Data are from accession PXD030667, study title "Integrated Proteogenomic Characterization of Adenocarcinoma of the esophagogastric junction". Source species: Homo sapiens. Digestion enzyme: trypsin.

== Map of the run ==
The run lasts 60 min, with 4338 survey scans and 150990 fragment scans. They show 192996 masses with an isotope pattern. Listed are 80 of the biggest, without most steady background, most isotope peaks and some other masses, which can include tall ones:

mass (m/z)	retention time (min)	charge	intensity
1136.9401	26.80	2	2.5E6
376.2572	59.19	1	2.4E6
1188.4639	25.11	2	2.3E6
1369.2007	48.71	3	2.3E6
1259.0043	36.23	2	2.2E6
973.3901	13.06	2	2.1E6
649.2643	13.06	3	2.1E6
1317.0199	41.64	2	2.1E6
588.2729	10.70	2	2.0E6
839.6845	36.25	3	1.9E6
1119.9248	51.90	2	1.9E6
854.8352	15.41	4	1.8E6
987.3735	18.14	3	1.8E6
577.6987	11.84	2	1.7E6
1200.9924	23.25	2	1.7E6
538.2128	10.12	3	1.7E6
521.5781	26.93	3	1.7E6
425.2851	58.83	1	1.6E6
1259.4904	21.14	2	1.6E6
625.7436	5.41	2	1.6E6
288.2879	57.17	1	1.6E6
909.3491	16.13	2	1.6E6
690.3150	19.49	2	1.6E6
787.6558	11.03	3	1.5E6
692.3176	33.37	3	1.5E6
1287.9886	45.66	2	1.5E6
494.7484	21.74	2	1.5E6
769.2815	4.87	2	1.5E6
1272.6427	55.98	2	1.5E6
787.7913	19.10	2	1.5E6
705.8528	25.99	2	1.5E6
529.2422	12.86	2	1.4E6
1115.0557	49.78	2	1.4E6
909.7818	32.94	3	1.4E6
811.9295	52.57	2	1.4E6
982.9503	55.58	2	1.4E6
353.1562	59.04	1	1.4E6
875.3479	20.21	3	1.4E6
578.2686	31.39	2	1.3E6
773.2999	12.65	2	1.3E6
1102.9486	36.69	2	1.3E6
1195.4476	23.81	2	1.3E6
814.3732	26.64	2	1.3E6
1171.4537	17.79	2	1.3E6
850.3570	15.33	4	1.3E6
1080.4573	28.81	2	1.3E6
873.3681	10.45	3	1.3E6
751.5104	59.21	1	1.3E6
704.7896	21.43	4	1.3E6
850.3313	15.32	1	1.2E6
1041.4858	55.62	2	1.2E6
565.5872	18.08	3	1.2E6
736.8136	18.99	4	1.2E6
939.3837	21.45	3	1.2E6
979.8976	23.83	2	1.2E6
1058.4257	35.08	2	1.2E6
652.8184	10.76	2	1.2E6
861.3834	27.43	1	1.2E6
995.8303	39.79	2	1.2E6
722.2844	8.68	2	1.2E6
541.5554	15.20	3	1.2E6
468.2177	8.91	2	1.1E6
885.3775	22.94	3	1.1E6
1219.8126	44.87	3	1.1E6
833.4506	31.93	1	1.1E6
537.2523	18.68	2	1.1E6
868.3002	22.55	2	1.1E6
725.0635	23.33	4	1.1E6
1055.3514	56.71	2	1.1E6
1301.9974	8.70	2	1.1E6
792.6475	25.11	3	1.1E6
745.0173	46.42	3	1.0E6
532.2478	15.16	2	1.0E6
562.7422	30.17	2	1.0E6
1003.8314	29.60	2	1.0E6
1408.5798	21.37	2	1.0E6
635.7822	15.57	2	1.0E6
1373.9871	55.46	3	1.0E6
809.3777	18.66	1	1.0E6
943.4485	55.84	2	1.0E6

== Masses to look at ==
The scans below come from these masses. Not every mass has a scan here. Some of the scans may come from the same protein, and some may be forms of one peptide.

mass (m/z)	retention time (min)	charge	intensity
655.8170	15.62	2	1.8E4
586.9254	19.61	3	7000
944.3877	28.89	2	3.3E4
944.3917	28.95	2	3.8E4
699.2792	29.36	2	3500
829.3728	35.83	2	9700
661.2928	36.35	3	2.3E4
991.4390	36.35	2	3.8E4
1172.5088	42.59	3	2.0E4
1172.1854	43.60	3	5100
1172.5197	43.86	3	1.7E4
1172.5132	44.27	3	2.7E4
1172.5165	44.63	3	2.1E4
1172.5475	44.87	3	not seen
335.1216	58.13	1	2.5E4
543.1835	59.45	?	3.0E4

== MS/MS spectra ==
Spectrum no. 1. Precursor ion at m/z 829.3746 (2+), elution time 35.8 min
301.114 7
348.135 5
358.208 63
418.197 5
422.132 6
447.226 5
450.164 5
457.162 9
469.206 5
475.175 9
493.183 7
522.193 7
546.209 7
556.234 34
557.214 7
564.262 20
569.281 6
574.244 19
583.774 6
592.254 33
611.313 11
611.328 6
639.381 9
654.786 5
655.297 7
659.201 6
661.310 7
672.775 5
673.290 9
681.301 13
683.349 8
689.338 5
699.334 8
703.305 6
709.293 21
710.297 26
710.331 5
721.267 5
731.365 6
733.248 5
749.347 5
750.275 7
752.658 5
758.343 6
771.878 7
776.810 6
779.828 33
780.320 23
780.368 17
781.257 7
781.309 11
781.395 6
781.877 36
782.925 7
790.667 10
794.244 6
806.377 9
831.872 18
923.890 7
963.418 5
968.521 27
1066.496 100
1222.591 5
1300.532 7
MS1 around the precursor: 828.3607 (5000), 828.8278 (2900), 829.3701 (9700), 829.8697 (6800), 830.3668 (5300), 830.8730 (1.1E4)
Assignment: SSSSSGVPYS[Phospho]PAIPNK
Chance of being right: 90%
From: Exocyst complex component 7 (EXOC7, Q9UPT5)
Peak annotations: y3 = 358.208; b6-H2O = 475.175; b6 = 493.183; a7 = 564.262; b7-H2O = 574.244; b7 = 592.254; y6 = 639.381; internal PYS[Phospho]PAI = 709.293; y7 = 806.377; y9-H3PO4 = 968.521; y9 = 1066.496; y11 = 1222.591; b13 = 1300.532

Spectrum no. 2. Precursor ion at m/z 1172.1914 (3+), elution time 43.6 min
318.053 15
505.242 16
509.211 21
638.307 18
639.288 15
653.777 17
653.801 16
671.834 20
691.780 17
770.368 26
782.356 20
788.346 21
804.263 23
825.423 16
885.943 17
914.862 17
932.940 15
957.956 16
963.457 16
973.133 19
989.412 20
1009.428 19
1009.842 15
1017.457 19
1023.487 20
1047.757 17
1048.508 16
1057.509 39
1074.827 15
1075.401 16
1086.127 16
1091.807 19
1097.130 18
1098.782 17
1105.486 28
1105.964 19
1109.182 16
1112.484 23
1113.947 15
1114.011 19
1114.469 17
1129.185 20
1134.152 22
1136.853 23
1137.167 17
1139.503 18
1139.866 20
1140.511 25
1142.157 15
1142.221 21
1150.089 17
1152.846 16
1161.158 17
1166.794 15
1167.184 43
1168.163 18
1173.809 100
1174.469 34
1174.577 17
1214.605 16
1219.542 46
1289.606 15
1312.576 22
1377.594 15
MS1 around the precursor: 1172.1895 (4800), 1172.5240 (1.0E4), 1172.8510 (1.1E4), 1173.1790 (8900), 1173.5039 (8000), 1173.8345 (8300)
Assignment: VTPTEEHVEGPLPSPVTNGTS[Phospho]PAQLN[Deamidated]GGSAC[Carbamidomethyl]SSR
Chance of being right: 35%
Runners-up: something unlisted - 65%
From: Isoform 3 of Na(+)/H(+) exchange regulatory cofactor NHE-RF2 (NHERF2, Q15599-3) (or a close relative), if the peptide is right
Peak annotations: y4 = 509.211; b6-H2O = 639.288; b17 2+ = 885.943; y18-NH3 2+ = 914.862; y10 = 1009.428; b21 2+ = 1105.486

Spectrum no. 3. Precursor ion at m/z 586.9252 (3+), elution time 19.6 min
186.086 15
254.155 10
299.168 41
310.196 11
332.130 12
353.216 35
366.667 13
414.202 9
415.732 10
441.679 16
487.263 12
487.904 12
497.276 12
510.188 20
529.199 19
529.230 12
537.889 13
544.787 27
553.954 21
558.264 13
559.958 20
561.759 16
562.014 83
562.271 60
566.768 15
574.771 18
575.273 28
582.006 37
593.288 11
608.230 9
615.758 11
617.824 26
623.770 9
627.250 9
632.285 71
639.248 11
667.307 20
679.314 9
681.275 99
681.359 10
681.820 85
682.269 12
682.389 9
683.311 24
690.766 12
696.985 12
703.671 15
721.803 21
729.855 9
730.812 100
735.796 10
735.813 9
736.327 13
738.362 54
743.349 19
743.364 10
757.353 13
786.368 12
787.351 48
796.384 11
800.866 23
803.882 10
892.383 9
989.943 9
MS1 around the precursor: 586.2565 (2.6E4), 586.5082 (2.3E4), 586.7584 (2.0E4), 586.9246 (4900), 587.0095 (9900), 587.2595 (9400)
Assignment: ANIVDQSHLHDS[Phospho]SQK
Chance of being right: 70%
Runners-up: ANIVDQSHLHDSS[Phospho]QK - 25%
The site of the modification is ambiguous.
From: Phosphoinositide 3-kinase regulatory subunit 4 (PIK3R4, Q99570)
Peak annotations for the first candidate: b2 = 186.086; b3 = 299.168; y4 = 529.199; y10-H3PO4 2+ = 574.771; y10 2+ = 623.770; y11-H3PO4 2+ = 632.285; y11 2+ = 681.275; y12-H3PO4 2+ = 681.820; y6-H3PO4 = 683.311; y12-H2O 2+ = 721.803; y12 2+ = 730.812; y13-H3PO4 2+ = 738.362; y13 2+ = 787.351; y7-H3PO4 = 796.384

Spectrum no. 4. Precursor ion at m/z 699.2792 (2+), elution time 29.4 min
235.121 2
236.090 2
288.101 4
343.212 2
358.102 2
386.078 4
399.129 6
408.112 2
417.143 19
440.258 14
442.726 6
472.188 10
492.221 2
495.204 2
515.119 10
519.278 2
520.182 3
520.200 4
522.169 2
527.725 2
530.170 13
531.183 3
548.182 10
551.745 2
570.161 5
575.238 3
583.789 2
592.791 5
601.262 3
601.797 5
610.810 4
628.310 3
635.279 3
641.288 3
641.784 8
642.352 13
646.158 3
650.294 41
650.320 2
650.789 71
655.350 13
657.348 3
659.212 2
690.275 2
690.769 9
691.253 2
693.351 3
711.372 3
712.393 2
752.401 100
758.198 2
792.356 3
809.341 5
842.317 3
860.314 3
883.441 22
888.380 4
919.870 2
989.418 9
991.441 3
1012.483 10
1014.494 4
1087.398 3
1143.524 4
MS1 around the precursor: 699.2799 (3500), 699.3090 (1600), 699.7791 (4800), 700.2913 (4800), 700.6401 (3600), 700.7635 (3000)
Assignment: S[Phospho]SMEMPSQPAPR
Chance of being right: 65%
Runners-up: SS[Phospho]MEMPSQPAPR - 30%
The site of the modification is ambiguous.
From: Ubiquitin carboxyl-terminal hydrolase 28 (USP28, Q96RU2)
Peak annotations for the first candidate: b3-H3PO4 = 288.101; b3 = 386.078; b4-H3PO4 = 417.143; y4 = 440.258; b4 = 515.119; b5-H3PO4 = 548.182; b5 = 646.158; p-H3PO4 2+ = 650.294; y6 = 655.350; p-H2O 2+ = 690.275; p-NH3 2+ = 690.769; y7 = 752.401; y8 = 883.441; y9 = 1012.483; y10 = 1143.524

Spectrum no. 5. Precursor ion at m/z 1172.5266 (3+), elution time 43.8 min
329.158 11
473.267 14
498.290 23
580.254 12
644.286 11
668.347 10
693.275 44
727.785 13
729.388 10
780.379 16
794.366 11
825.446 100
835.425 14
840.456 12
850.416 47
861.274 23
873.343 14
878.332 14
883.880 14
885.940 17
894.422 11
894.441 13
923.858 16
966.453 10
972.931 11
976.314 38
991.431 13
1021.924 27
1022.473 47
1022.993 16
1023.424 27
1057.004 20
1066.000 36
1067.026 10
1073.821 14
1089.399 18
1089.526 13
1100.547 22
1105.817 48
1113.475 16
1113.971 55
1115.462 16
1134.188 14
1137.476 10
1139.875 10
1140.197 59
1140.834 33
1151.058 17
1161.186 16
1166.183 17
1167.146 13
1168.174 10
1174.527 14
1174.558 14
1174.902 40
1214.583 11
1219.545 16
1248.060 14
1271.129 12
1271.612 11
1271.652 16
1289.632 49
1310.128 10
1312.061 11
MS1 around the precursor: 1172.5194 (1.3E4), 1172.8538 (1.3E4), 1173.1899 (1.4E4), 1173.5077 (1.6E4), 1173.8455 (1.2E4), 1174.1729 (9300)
Assignment: VTPTEEHVEGPLPSPVTN[Deamidated]GT[Phospho]SPAQLNGGSAC[Carbamidomethyl]SSR isolated at M+1
Chance of being right: 30%
Runners-up: VTPTEEHVEGPLPSPVTNGT[Phospho]SPAQLN[Deamidated]GGSAC[Carbamidomethyl]SSR isolated at M+1 - 25%; something unlisted - 45%
From: Isoform 3 of Na(+)/H(+) exchange regulatory cofactor NHE-RF2 (NHERF2, Q15599-3) (or a close relative), if the peptide is right
Peak annotations for the first candidate: y5 = 580.254; y13-NH3 2+ = 644.286; b7 = 794.366; b16 2+ = 835.425; y9-NH3 = 878.332; b17 2+ = 885.940; y10-NH3 = 991.431; b9 = 1022.473; b21-H3PO4 2+ = 1057.004; y22 2+ = 1113.475; y22 2+ isotope = 1113.971; p-H2O 3+ = 1166.183; b12-H2O = 1271.612; b12 = 1289.632

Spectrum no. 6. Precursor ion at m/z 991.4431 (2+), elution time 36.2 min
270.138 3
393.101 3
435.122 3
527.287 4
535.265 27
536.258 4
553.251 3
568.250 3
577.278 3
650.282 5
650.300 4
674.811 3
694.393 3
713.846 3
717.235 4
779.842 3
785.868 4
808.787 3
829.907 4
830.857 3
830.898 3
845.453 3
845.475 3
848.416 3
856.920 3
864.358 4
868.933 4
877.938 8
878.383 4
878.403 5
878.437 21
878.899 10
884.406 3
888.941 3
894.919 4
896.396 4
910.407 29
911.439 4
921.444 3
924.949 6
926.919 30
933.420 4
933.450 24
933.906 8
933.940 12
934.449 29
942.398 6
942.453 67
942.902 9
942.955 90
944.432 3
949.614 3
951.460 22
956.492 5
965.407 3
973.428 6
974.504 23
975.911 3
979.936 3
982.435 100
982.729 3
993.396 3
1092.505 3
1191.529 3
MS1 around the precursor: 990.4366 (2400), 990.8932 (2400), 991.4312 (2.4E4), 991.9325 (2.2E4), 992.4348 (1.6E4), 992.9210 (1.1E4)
Assignment: EPPTIRPNS[Phospho]PYDLC[Carbamidomethyl]SR
Chance of being right: 90%
From: Ubiquitin carboxyl-terminal hydrolase 28 (USP28, Q96RU2)
Peak annotations: y4 = 535.265; y5 = 650.300; b6 = 694.393; y15-H3PO4 2+ = 877.938; y14 2+ = 878.403; y7 = 910.407; y15 2+ = 926.919; p-H3PO4 2+ = 942.453; p-H3PO4 2+ isotope = 942.955; b9-H3PO4 = 974.504; p-H2O 2+ = 982.435

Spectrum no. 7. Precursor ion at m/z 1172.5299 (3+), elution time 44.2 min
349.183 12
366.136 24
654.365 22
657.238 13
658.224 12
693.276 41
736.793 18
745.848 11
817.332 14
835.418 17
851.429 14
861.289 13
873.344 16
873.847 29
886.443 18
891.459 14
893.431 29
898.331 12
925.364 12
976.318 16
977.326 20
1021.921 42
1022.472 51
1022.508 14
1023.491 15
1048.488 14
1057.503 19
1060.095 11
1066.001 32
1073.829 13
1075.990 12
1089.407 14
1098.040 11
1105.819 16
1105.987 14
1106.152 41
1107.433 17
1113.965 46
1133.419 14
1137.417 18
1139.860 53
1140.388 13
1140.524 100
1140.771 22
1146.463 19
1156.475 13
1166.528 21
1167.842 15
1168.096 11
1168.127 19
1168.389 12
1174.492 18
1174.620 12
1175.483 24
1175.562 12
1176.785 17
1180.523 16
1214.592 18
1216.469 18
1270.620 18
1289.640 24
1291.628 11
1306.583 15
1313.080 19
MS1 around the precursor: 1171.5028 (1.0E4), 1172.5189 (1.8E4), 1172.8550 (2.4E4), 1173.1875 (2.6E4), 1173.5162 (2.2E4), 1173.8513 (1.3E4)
Assignment: VTPTEEHVEGPLPSPVTNGTSPAQLN[Deamidated]GGS[Phospho]AC[Carbamidomethyl]SSR isolated at M+1
Chance of being right: 65%
Runners-up: something unlisted - 35%
From: Isoform 3 of Na(+)/H(+) exchange regulatory cofactor NHE-RF2 (NHERF2, Q15599-3) (or a close relative), if the peptide is right
Peak annotations: y3 = 349.183; y13 2+ = 693.276; y14 2+ = 736.793; b16 2+ = 835.418; y8 = 861.289; b8 = 893.431; y9 = 976.318; y9 isotope = 977.326; b9 = 1022.472; y10 = 1089.407; p-NH3 3+ = 1166.528; b12 = 1289.640

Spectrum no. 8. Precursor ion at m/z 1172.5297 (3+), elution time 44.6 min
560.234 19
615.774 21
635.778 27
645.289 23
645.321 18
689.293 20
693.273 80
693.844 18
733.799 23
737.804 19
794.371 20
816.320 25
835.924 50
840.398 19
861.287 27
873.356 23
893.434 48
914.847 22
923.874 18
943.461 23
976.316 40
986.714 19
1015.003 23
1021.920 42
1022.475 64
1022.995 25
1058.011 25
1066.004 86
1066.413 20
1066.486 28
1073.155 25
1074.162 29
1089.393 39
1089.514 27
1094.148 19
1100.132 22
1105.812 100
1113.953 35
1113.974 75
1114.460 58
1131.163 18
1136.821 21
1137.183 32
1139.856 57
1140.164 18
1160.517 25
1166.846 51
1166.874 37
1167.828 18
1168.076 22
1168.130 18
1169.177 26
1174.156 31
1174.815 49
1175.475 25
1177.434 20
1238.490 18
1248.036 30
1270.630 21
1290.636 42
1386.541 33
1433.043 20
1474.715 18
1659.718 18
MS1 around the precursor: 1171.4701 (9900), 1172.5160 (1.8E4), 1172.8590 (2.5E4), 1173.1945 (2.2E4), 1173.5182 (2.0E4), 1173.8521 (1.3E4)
Assignment: VTPTEEHVEGPLPSPVTNGTSPAQLN[Deamidated]GGSAC[Carbamidomethyl]S[Phospho]SR isolated at M+1
Chance of being right: 75%
Runners-up: something unlisted - 25%
From: Isoform 3 of Na(+)/H(+) exchange regulatory cofactor NHE-RF2 (NHERF2, Q15599-3) (or a close relative), if the peptide is right
Peak annotations: b12 2+ = 645.321; y13 2+ = 693.273; b13 2+ = 693.844; b7 = 794.371; y8 = 861.287; b8 = 893.434; y18-NH3 2+ = 914.847; y9 = 976.316; b9 = 1022.475; y10 = 1089.393

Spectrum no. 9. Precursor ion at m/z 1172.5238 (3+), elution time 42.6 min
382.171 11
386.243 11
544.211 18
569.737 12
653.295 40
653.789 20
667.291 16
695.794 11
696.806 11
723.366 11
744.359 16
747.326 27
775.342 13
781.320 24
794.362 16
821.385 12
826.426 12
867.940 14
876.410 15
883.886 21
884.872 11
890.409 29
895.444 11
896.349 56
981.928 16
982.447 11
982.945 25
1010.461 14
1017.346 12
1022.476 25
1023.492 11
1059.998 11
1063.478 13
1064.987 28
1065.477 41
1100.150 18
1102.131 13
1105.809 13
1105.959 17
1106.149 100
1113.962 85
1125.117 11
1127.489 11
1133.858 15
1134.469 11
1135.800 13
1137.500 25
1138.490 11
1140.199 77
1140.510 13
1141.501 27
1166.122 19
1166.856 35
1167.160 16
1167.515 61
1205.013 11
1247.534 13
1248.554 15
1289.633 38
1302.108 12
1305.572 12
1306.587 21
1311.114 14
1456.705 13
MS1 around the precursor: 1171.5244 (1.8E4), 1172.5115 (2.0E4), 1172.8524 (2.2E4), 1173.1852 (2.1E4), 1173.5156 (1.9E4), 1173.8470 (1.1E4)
Assignment: VTPTEEHVEGPLPSPVT[Phospho]NGTSPAQLN[Deamidated]GGSAC[Carbamidomethyl]SSR isolated at M+1
Chance of being right: 40%
Runners-up: something unlisted - 60%
From: Isoform 3 of Na(+)/H(+) exchange regulatory cofactor NHE-RF2 (NHERF2, Q15599-3) (or a close relative), if the peptide is right
Peak annotations: y13 2+ = 653.295; y6 = 667.291; y14 2+ = 696.806; y15 2+ = 747.326; y8 = 781.320; b7 = 794.362; b16-H2O 2+ = 826.426; y9 = 896.349; b18 2+ = 982.945; b9 = 1022.476; y11 = 1137.500; b12 = 1289.633; y13 = 1305.572

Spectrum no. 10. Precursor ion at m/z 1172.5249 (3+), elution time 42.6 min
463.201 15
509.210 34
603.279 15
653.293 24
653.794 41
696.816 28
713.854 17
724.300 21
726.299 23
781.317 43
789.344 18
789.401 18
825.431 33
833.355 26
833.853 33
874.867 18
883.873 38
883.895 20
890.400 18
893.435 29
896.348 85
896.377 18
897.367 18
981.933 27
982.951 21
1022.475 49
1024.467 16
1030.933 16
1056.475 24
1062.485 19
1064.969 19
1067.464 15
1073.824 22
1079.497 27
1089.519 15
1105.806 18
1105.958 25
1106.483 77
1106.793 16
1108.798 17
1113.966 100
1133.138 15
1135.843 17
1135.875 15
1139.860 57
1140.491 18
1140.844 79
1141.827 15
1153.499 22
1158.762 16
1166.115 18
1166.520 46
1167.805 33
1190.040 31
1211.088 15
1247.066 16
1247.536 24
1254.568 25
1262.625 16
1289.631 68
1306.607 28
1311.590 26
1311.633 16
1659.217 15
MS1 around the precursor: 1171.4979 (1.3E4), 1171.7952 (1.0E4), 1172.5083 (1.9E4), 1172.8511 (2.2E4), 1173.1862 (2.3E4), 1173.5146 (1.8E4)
Assignment: VTPTEEHVEGPLPS[Phospho]PVTNGTSPAQLN[Deamidated]GGSAC[Carbamidomethyl]SSR isolated at M+1
Chance of being right: 90%
From: Isoform 3 of Na(+)/H(+) exchange regulatory cofactor NHE-RF2 (NHERF2, Q15599-3) (or a close relative)
Peak annotations: y4 = 509.210; y13 2+ = 653.293; y13 2+ isotope = 653.794; y14 2+ = 696.816; y7 = 724.300; y8 = 781.317; y18-NH3 2+ = 874.867; b8 = 893.435; y9 = 896.348; b18 2+ = 982.951; b9 = 1022.475; b10 = 1079.497; p-NH3 3+ = 1166.520; y25 2+ = 1247.066; b12 = 1289.631; y26 2+ = 1311.590

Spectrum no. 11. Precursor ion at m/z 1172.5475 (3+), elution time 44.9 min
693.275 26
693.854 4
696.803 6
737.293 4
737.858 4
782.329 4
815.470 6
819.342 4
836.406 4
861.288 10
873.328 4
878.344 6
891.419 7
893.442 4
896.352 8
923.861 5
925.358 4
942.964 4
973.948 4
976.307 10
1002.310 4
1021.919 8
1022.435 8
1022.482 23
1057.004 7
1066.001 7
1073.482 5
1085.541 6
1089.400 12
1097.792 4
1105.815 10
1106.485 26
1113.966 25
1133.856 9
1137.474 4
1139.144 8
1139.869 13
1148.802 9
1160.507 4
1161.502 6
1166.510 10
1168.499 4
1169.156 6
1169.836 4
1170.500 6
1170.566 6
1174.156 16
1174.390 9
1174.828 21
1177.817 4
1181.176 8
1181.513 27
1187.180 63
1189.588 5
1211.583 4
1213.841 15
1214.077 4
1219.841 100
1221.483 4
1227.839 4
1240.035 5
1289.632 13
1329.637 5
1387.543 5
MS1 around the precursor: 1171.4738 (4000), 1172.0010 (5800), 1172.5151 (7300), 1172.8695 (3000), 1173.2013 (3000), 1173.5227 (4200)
Assignment: VTPTEEHVEGPLPSPVTNGTSPAQLNGGS[Phospho]AC[Carbamidomethyl]SSR isolated at M+2
Chance of being right: 10%
Runners-up: VTPTEEHVEGPLPSPVTNGTSPAQLNGGSAC[Carbamidomethyl]S[Phospho]SR isolated at M+2 - 10%; VTPTEEHVEGPLPSPVTNGTSPAQLNGGSAC[Carbamidomethyl]SS[Phospho]R isolated at M+2 - 10%; VTPTEEHVEGPLPSPVTNGT[Phospho]SPAQLN[Deamidated]GGSAC[Carbamidomethyl]SSR isolated at M+1 - 5%; something unlisted - 65%
From: Isoform 3 of Na(+)/H(+) exchange regulatory cofactor NHE-RF2 (NHERF2, Q15599-3) (or a close relative), if the peptide is right
Peak annotations for the first candidate: b13 2+ = 693.854; y8 = 861.288; b8 = 893.442; b18 2+ = 942.964; b9 = 1022.482; b21-NH3 2+ = 1057.004; y23-H2O 2+ = 1160.507; b12 = 1289.632

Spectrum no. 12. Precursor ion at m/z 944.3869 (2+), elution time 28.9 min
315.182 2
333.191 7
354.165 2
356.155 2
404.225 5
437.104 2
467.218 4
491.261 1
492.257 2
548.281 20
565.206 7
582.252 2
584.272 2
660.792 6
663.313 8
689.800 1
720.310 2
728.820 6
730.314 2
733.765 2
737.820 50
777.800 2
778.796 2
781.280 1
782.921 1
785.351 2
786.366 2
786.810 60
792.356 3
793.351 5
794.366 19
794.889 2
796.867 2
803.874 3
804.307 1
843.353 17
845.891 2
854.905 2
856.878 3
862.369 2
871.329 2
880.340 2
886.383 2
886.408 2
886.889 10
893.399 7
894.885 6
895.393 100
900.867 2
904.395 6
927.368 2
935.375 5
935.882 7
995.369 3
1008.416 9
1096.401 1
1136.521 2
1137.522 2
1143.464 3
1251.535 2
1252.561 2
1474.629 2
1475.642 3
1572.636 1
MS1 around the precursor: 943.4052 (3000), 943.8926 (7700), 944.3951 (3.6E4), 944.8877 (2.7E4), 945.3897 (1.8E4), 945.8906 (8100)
Assignment: SDLPGS[Phospho]DKDTEDGSAWK
Chance of being right: 99%
From: Isoform 3 of Na(+)/H(+) exchange regulatory cofactor NHE-RF2 (NHERF2, Q15599-3) (or a close relative)
Peak annotations: y2-H2O = 315.182; y2 = 333.191; y3 = 404.225; internal PGS[Phospho]D = 437.104; y4 = 491.261; y5 = 548.281; y12-H3PO4 2+ = 660.792; y6 = 663.313; b14-H2O 2+ = 733.765; y14-H3PO4 2+ = 737.820; y14-H2O 2+ = 777.800; y14 2+ = 786.810; y7 = 792.356; y15-H3PO4 2+ = 794.366; y15 2+ = 843.353; b16 2+ = 871.329; b8 = 880.340; y8 = 893.399; p-H3PO4 2+ = 895.393; y16 2+ = 900.867; p-H2O 2+ = 935.375; p-NH3 2+ = 935.882; b9 = 995.369; y9 = 1008.416; b10 = 1096.401; y10 = 1136.521; y10 isotope = 1137.522; y11 = 1251.535; y14-H3PO4 = 1474.629; y14-H3PO4 isotope = 1475.642; y14 = 1572.636

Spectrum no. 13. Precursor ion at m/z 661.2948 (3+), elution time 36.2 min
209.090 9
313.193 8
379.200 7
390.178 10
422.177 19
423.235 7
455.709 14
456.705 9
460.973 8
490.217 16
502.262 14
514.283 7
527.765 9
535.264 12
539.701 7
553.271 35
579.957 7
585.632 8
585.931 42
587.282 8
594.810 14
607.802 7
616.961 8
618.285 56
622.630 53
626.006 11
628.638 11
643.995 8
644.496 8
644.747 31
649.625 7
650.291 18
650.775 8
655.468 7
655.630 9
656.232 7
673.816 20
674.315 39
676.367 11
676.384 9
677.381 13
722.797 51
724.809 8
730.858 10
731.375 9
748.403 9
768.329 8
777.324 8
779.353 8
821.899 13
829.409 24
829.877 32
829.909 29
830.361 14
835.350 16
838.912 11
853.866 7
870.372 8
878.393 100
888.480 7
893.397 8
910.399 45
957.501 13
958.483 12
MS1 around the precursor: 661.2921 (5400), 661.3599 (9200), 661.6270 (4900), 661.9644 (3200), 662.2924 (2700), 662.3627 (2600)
The same neutral mass as scan 6, at another charge and at about the same time. Recurring here: that scan's y4, y5, y7 and y14 2+.
Assignment: EPPTIRPNS[Phospho]PYDLC[Carbamidomethyl]SR
Chance of being right: 99%
From: Ubiquitin carboxyl-terminal hydrolase 28 (USP28, Q96RU2)
Peak annotations: b2-H2O = 209.090; y3 = 422.177; y7 2+ = 455.709; y8-H3PO4 2+ = 490.217; y4 = 535.264; y14 3+ = 585.931; y15 3+ = 618.285; p-H3PO4 3+ = 628.638; y10 2+ = 644.747; y5 = 650.291; p-NH3 3+ = 655.630; y11-H3PO4 2+ = 673.816; b6-H2O = 676.384; y11 2+ = 722.797; y12 2+ = 779.353; y14-H3PO4 2+ = 829.409; y13 2+ = 829.877; y14-H3PO4 2+ isotope = 829.909; y14 2+ = 878.393; y7-NH3 = 893.397; y7 = 910.399

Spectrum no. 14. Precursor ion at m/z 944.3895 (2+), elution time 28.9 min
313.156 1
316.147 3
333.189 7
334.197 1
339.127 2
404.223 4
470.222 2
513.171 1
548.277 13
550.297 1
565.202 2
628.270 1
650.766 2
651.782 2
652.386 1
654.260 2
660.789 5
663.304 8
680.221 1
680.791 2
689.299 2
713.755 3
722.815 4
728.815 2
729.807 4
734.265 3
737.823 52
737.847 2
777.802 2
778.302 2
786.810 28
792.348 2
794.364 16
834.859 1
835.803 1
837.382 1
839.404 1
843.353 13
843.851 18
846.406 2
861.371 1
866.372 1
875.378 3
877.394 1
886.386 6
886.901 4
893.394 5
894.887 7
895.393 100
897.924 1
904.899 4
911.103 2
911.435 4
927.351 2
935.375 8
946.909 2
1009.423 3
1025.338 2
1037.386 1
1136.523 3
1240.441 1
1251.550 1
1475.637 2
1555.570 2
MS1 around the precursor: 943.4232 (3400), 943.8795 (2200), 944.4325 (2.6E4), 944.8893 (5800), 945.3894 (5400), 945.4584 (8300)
The same precursor as scan 12 and at about the same time. Shared peaks include that scan's y5, y6, y7, y8, y10, y11, y14 2+ and y15 2+.
Assignment: SDLPGS[Phospho]DKDTEDGSAWK
Chance of being right: 99%
From: Isoform 3 of Na(+)/H(+) exchange regulatory cofactor NHE-RF2 (NHERF2, Q15599-3) (or a close relative)
Peak annotations: b3 = 316.147; y2 = 333.189; y3 = 404.223; b5 = 470.222; y5 = 548.277; internal PGS[Phospho]DK = 565.202; b7-H3PO4 = 654.260; y12-H3PO4 2+ = 660.789; y6 = 663.304; internal PGS[Phospho]DKD = 680.221; y13-H3PO4 2+ = 689.299; b14-NH3 2+ = 734.265; y14-H3PO4 2+ = 737.823; y14-H2O 2+ = 777.802; b15 2+ = 778.302; y14 2+ = 786.810; y7 = 792.348; y15-H3PO4 2+ = 794.364; y15 2+ = 843.353; y15 2+ isotope = 843.851; y8-H2O = 875.378; y8 = 893.394; p-H3PO4 2+ = 895.393; p-H2O 2+ = 935.375; y10 = 1136.523; y11 = 1251.550; b15 = 1555.570

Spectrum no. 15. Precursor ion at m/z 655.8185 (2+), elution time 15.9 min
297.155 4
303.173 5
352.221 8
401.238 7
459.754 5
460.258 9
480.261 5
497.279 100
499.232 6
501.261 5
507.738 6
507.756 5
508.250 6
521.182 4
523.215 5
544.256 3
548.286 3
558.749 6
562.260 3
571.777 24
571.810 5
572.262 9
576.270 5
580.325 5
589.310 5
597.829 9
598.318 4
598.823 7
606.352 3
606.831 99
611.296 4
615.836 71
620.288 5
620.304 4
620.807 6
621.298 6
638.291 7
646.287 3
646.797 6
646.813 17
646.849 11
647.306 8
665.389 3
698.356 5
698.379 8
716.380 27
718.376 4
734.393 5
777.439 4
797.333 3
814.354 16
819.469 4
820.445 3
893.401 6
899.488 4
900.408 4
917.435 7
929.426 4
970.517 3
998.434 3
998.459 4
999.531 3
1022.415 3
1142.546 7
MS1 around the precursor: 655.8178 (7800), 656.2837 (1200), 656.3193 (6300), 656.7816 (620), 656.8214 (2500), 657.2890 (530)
Assignment: APGAPPRS[Phospho]PPQR
Chance of being right: 99%
From: Isoform 3 of Na(+)/H(+) exchange regulatory cofactor NHE-RF2 (NHERF2, Q15599-3)
Peak annotations: b4 = 297.155; y2 = 303.173; y4-NH3 = 480.261; y4 = 497.279; y8-NH3 2+ = 499.232; y8 2+ = 507.756; y10 2+ = 571.777; p-H3PO4 2+ = 606.831; y11-H2O 2+ = 611.296; y11 2+ = 620.304; p-H2O 2+ = 646.813; p-NH3 2+ = 647.306; b8-H3PO4 = 716.380; b8-NH3 = 797.333; b8 = 814.354; y7-H3PO4 = 819.469; b9-H2O = 893.401; y7-NH3 = 900.408; y7 = 917.435; y10 = 1142.546

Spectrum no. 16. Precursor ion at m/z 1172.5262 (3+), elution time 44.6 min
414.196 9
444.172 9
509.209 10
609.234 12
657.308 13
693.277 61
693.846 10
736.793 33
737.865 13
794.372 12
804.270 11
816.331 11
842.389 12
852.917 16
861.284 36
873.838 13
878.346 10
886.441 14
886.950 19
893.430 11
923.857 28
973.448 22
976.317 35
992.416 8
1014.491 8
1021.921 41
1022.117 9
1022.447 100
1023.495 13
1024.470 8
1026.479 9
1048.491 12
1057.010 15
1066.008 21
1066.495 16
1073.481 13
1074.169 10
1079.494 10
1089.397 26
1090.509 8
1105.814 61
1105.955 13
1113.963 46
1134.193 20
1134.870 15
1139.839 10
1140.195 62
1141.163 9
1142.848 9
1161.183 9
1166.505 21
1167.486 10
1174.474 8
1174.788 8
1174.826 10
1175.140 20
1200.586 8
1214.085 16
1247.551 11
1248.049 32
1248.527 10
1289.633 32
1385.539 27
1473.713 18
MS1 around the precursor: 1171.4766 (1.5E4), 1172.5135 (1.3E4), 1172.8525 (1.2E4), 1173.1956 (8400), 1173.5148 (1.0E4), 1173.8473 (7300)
Assignment: VTPTEEHVEGPLPSPVTNGTSPAQLN[Deamidated]GGS[Phospho]AC[Carbamidomethyl]SSR isolated at M+1
Chance of being right: 90%
From: Isoform 3 of Na(+)/H(+) exchange regulatory cofactor NHE-RF2 (NHERF2, Q15599-3) (or a close relative)
Peak annotations: internal QLN[Deamidated]G = 414.196; y4 = 509.209; y11 2+ = 609.234; b6 = 657.308; y13 2+ = 693.277; b13 2+ = 693.846; y14 2+ = 736.793; b7 = 794.372; y7 = 804.270; y8 = 861.284; y9-H3PO4 = 878.346; b8 = 893.430; y9 = 976.317; b21-NH3 2+ = 1057.010; b10 = 1079.494; y10 = 1089.397; p-NH3 3+ = 1166.505; b12 = 1289.633; y13 = 1385.539; b14 = 1473.713

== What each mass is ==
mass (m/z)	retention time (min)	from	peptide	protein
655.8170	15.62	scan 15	APGAPPRS[Phospho]PPQR	NHERF2
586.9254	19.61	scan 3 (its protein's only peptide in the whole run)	ANIVDQSHLHDS[Phospho]SQK (site uncertain)	PIK3R4 (rests on one peptide)
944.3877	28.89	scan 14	SDLPGS[Phospho]DKDTEDGSAWK	NHERF2 (or a close relative)
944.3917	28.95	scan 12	SDLPGS[Phospho]DKDTEDGSAWK	NHERF2 (or a close relative)
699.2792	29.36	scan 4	S[Phospho]SMEMPSQPAPR (site uncertain)	USP28
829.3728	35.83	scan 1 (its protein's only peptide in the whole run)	SSSSSGVPYS[Phospho]PAIPNK	EXOC7 (rests on one peptide)
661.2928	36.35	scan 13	EPPTIRPNS[Phospho]PYDLC[Carbamidomethyl]SR	USP28
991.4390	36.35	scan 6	EPPTIRPNS[Phospho]PYDLC[Carbamidomethyl]SR	USP28
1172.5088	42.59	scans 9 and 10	VTPTEEHVEGPLPS[Phospho]PVTNGTSPAQLN[Deamidated]GGSAC[Carbamidomethyl]SSR isolated at M+1	NHERF2 (or a close relative)
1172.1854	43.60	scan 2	VTPTEEHVEGPLPSPVTNGTS[Phospho]PAQLN[Deamidated]GGSAC[Carbamidomethyl]SSR (only a guess)	NHERF2 (or a close relative), if the peptide is right
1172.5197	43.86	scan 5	VTPTEEHVEGPLPSPVTN[Deamidated]GT[Phospho]SPAQLNGGSAC[Carbamidomethyl]SSR isolated at M+1 (only a guess)	NHERF2 (or a close relative), if the peptide is right
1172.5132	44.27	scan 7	VTPTEEHVEGPLPSPVTNGTSPAQLN[Deamidated]GGS[Phospho]AC[Carbamidomethyl]SSR isolated at M+1 (uncertain)	NHERF2 (or a close relative), if the peptide is right
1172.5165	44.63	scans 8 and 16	VTPTEEHVEGPLPSPVTNGTSPAQLN[Deamidated]GGS[Phospho]AC[Carbamidomethyl]SSR isolated at M+1	NHERF2 (or a close relative)
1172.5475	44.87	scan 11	VTPTEEHVEGPLPSPVTNGTSPAQLNGGS[Phospho]AC[Carbamidomethyl]SSR isolated at M+2 (only a guess)	NHERF2 (or a close relative), if the peptide is right
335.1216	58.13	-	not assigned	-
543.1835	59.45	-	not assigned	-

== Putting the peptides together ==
- Scans 4, 6 and 13: 2 peptides of Ubiquitin carboxyl-terminal hydrolase 28 (USP28, Q96RU2). These scans cover residues 520-531 and 1045-1060 of its 1077 residues.
- Scans 10, 12, 14, 15 and 16: 3 peptides of Isoform 3 of Na(+)/H(+) exchange regulatory cofactor NHE-RF2 (NHERF2, Q15599-3). These scans cover residues 13-24 and 130-180 of its 226 residues. 2 of the peptides could also come from a close relative. Scans 2, 5, 7, 8, 9 and 11 may belong here too.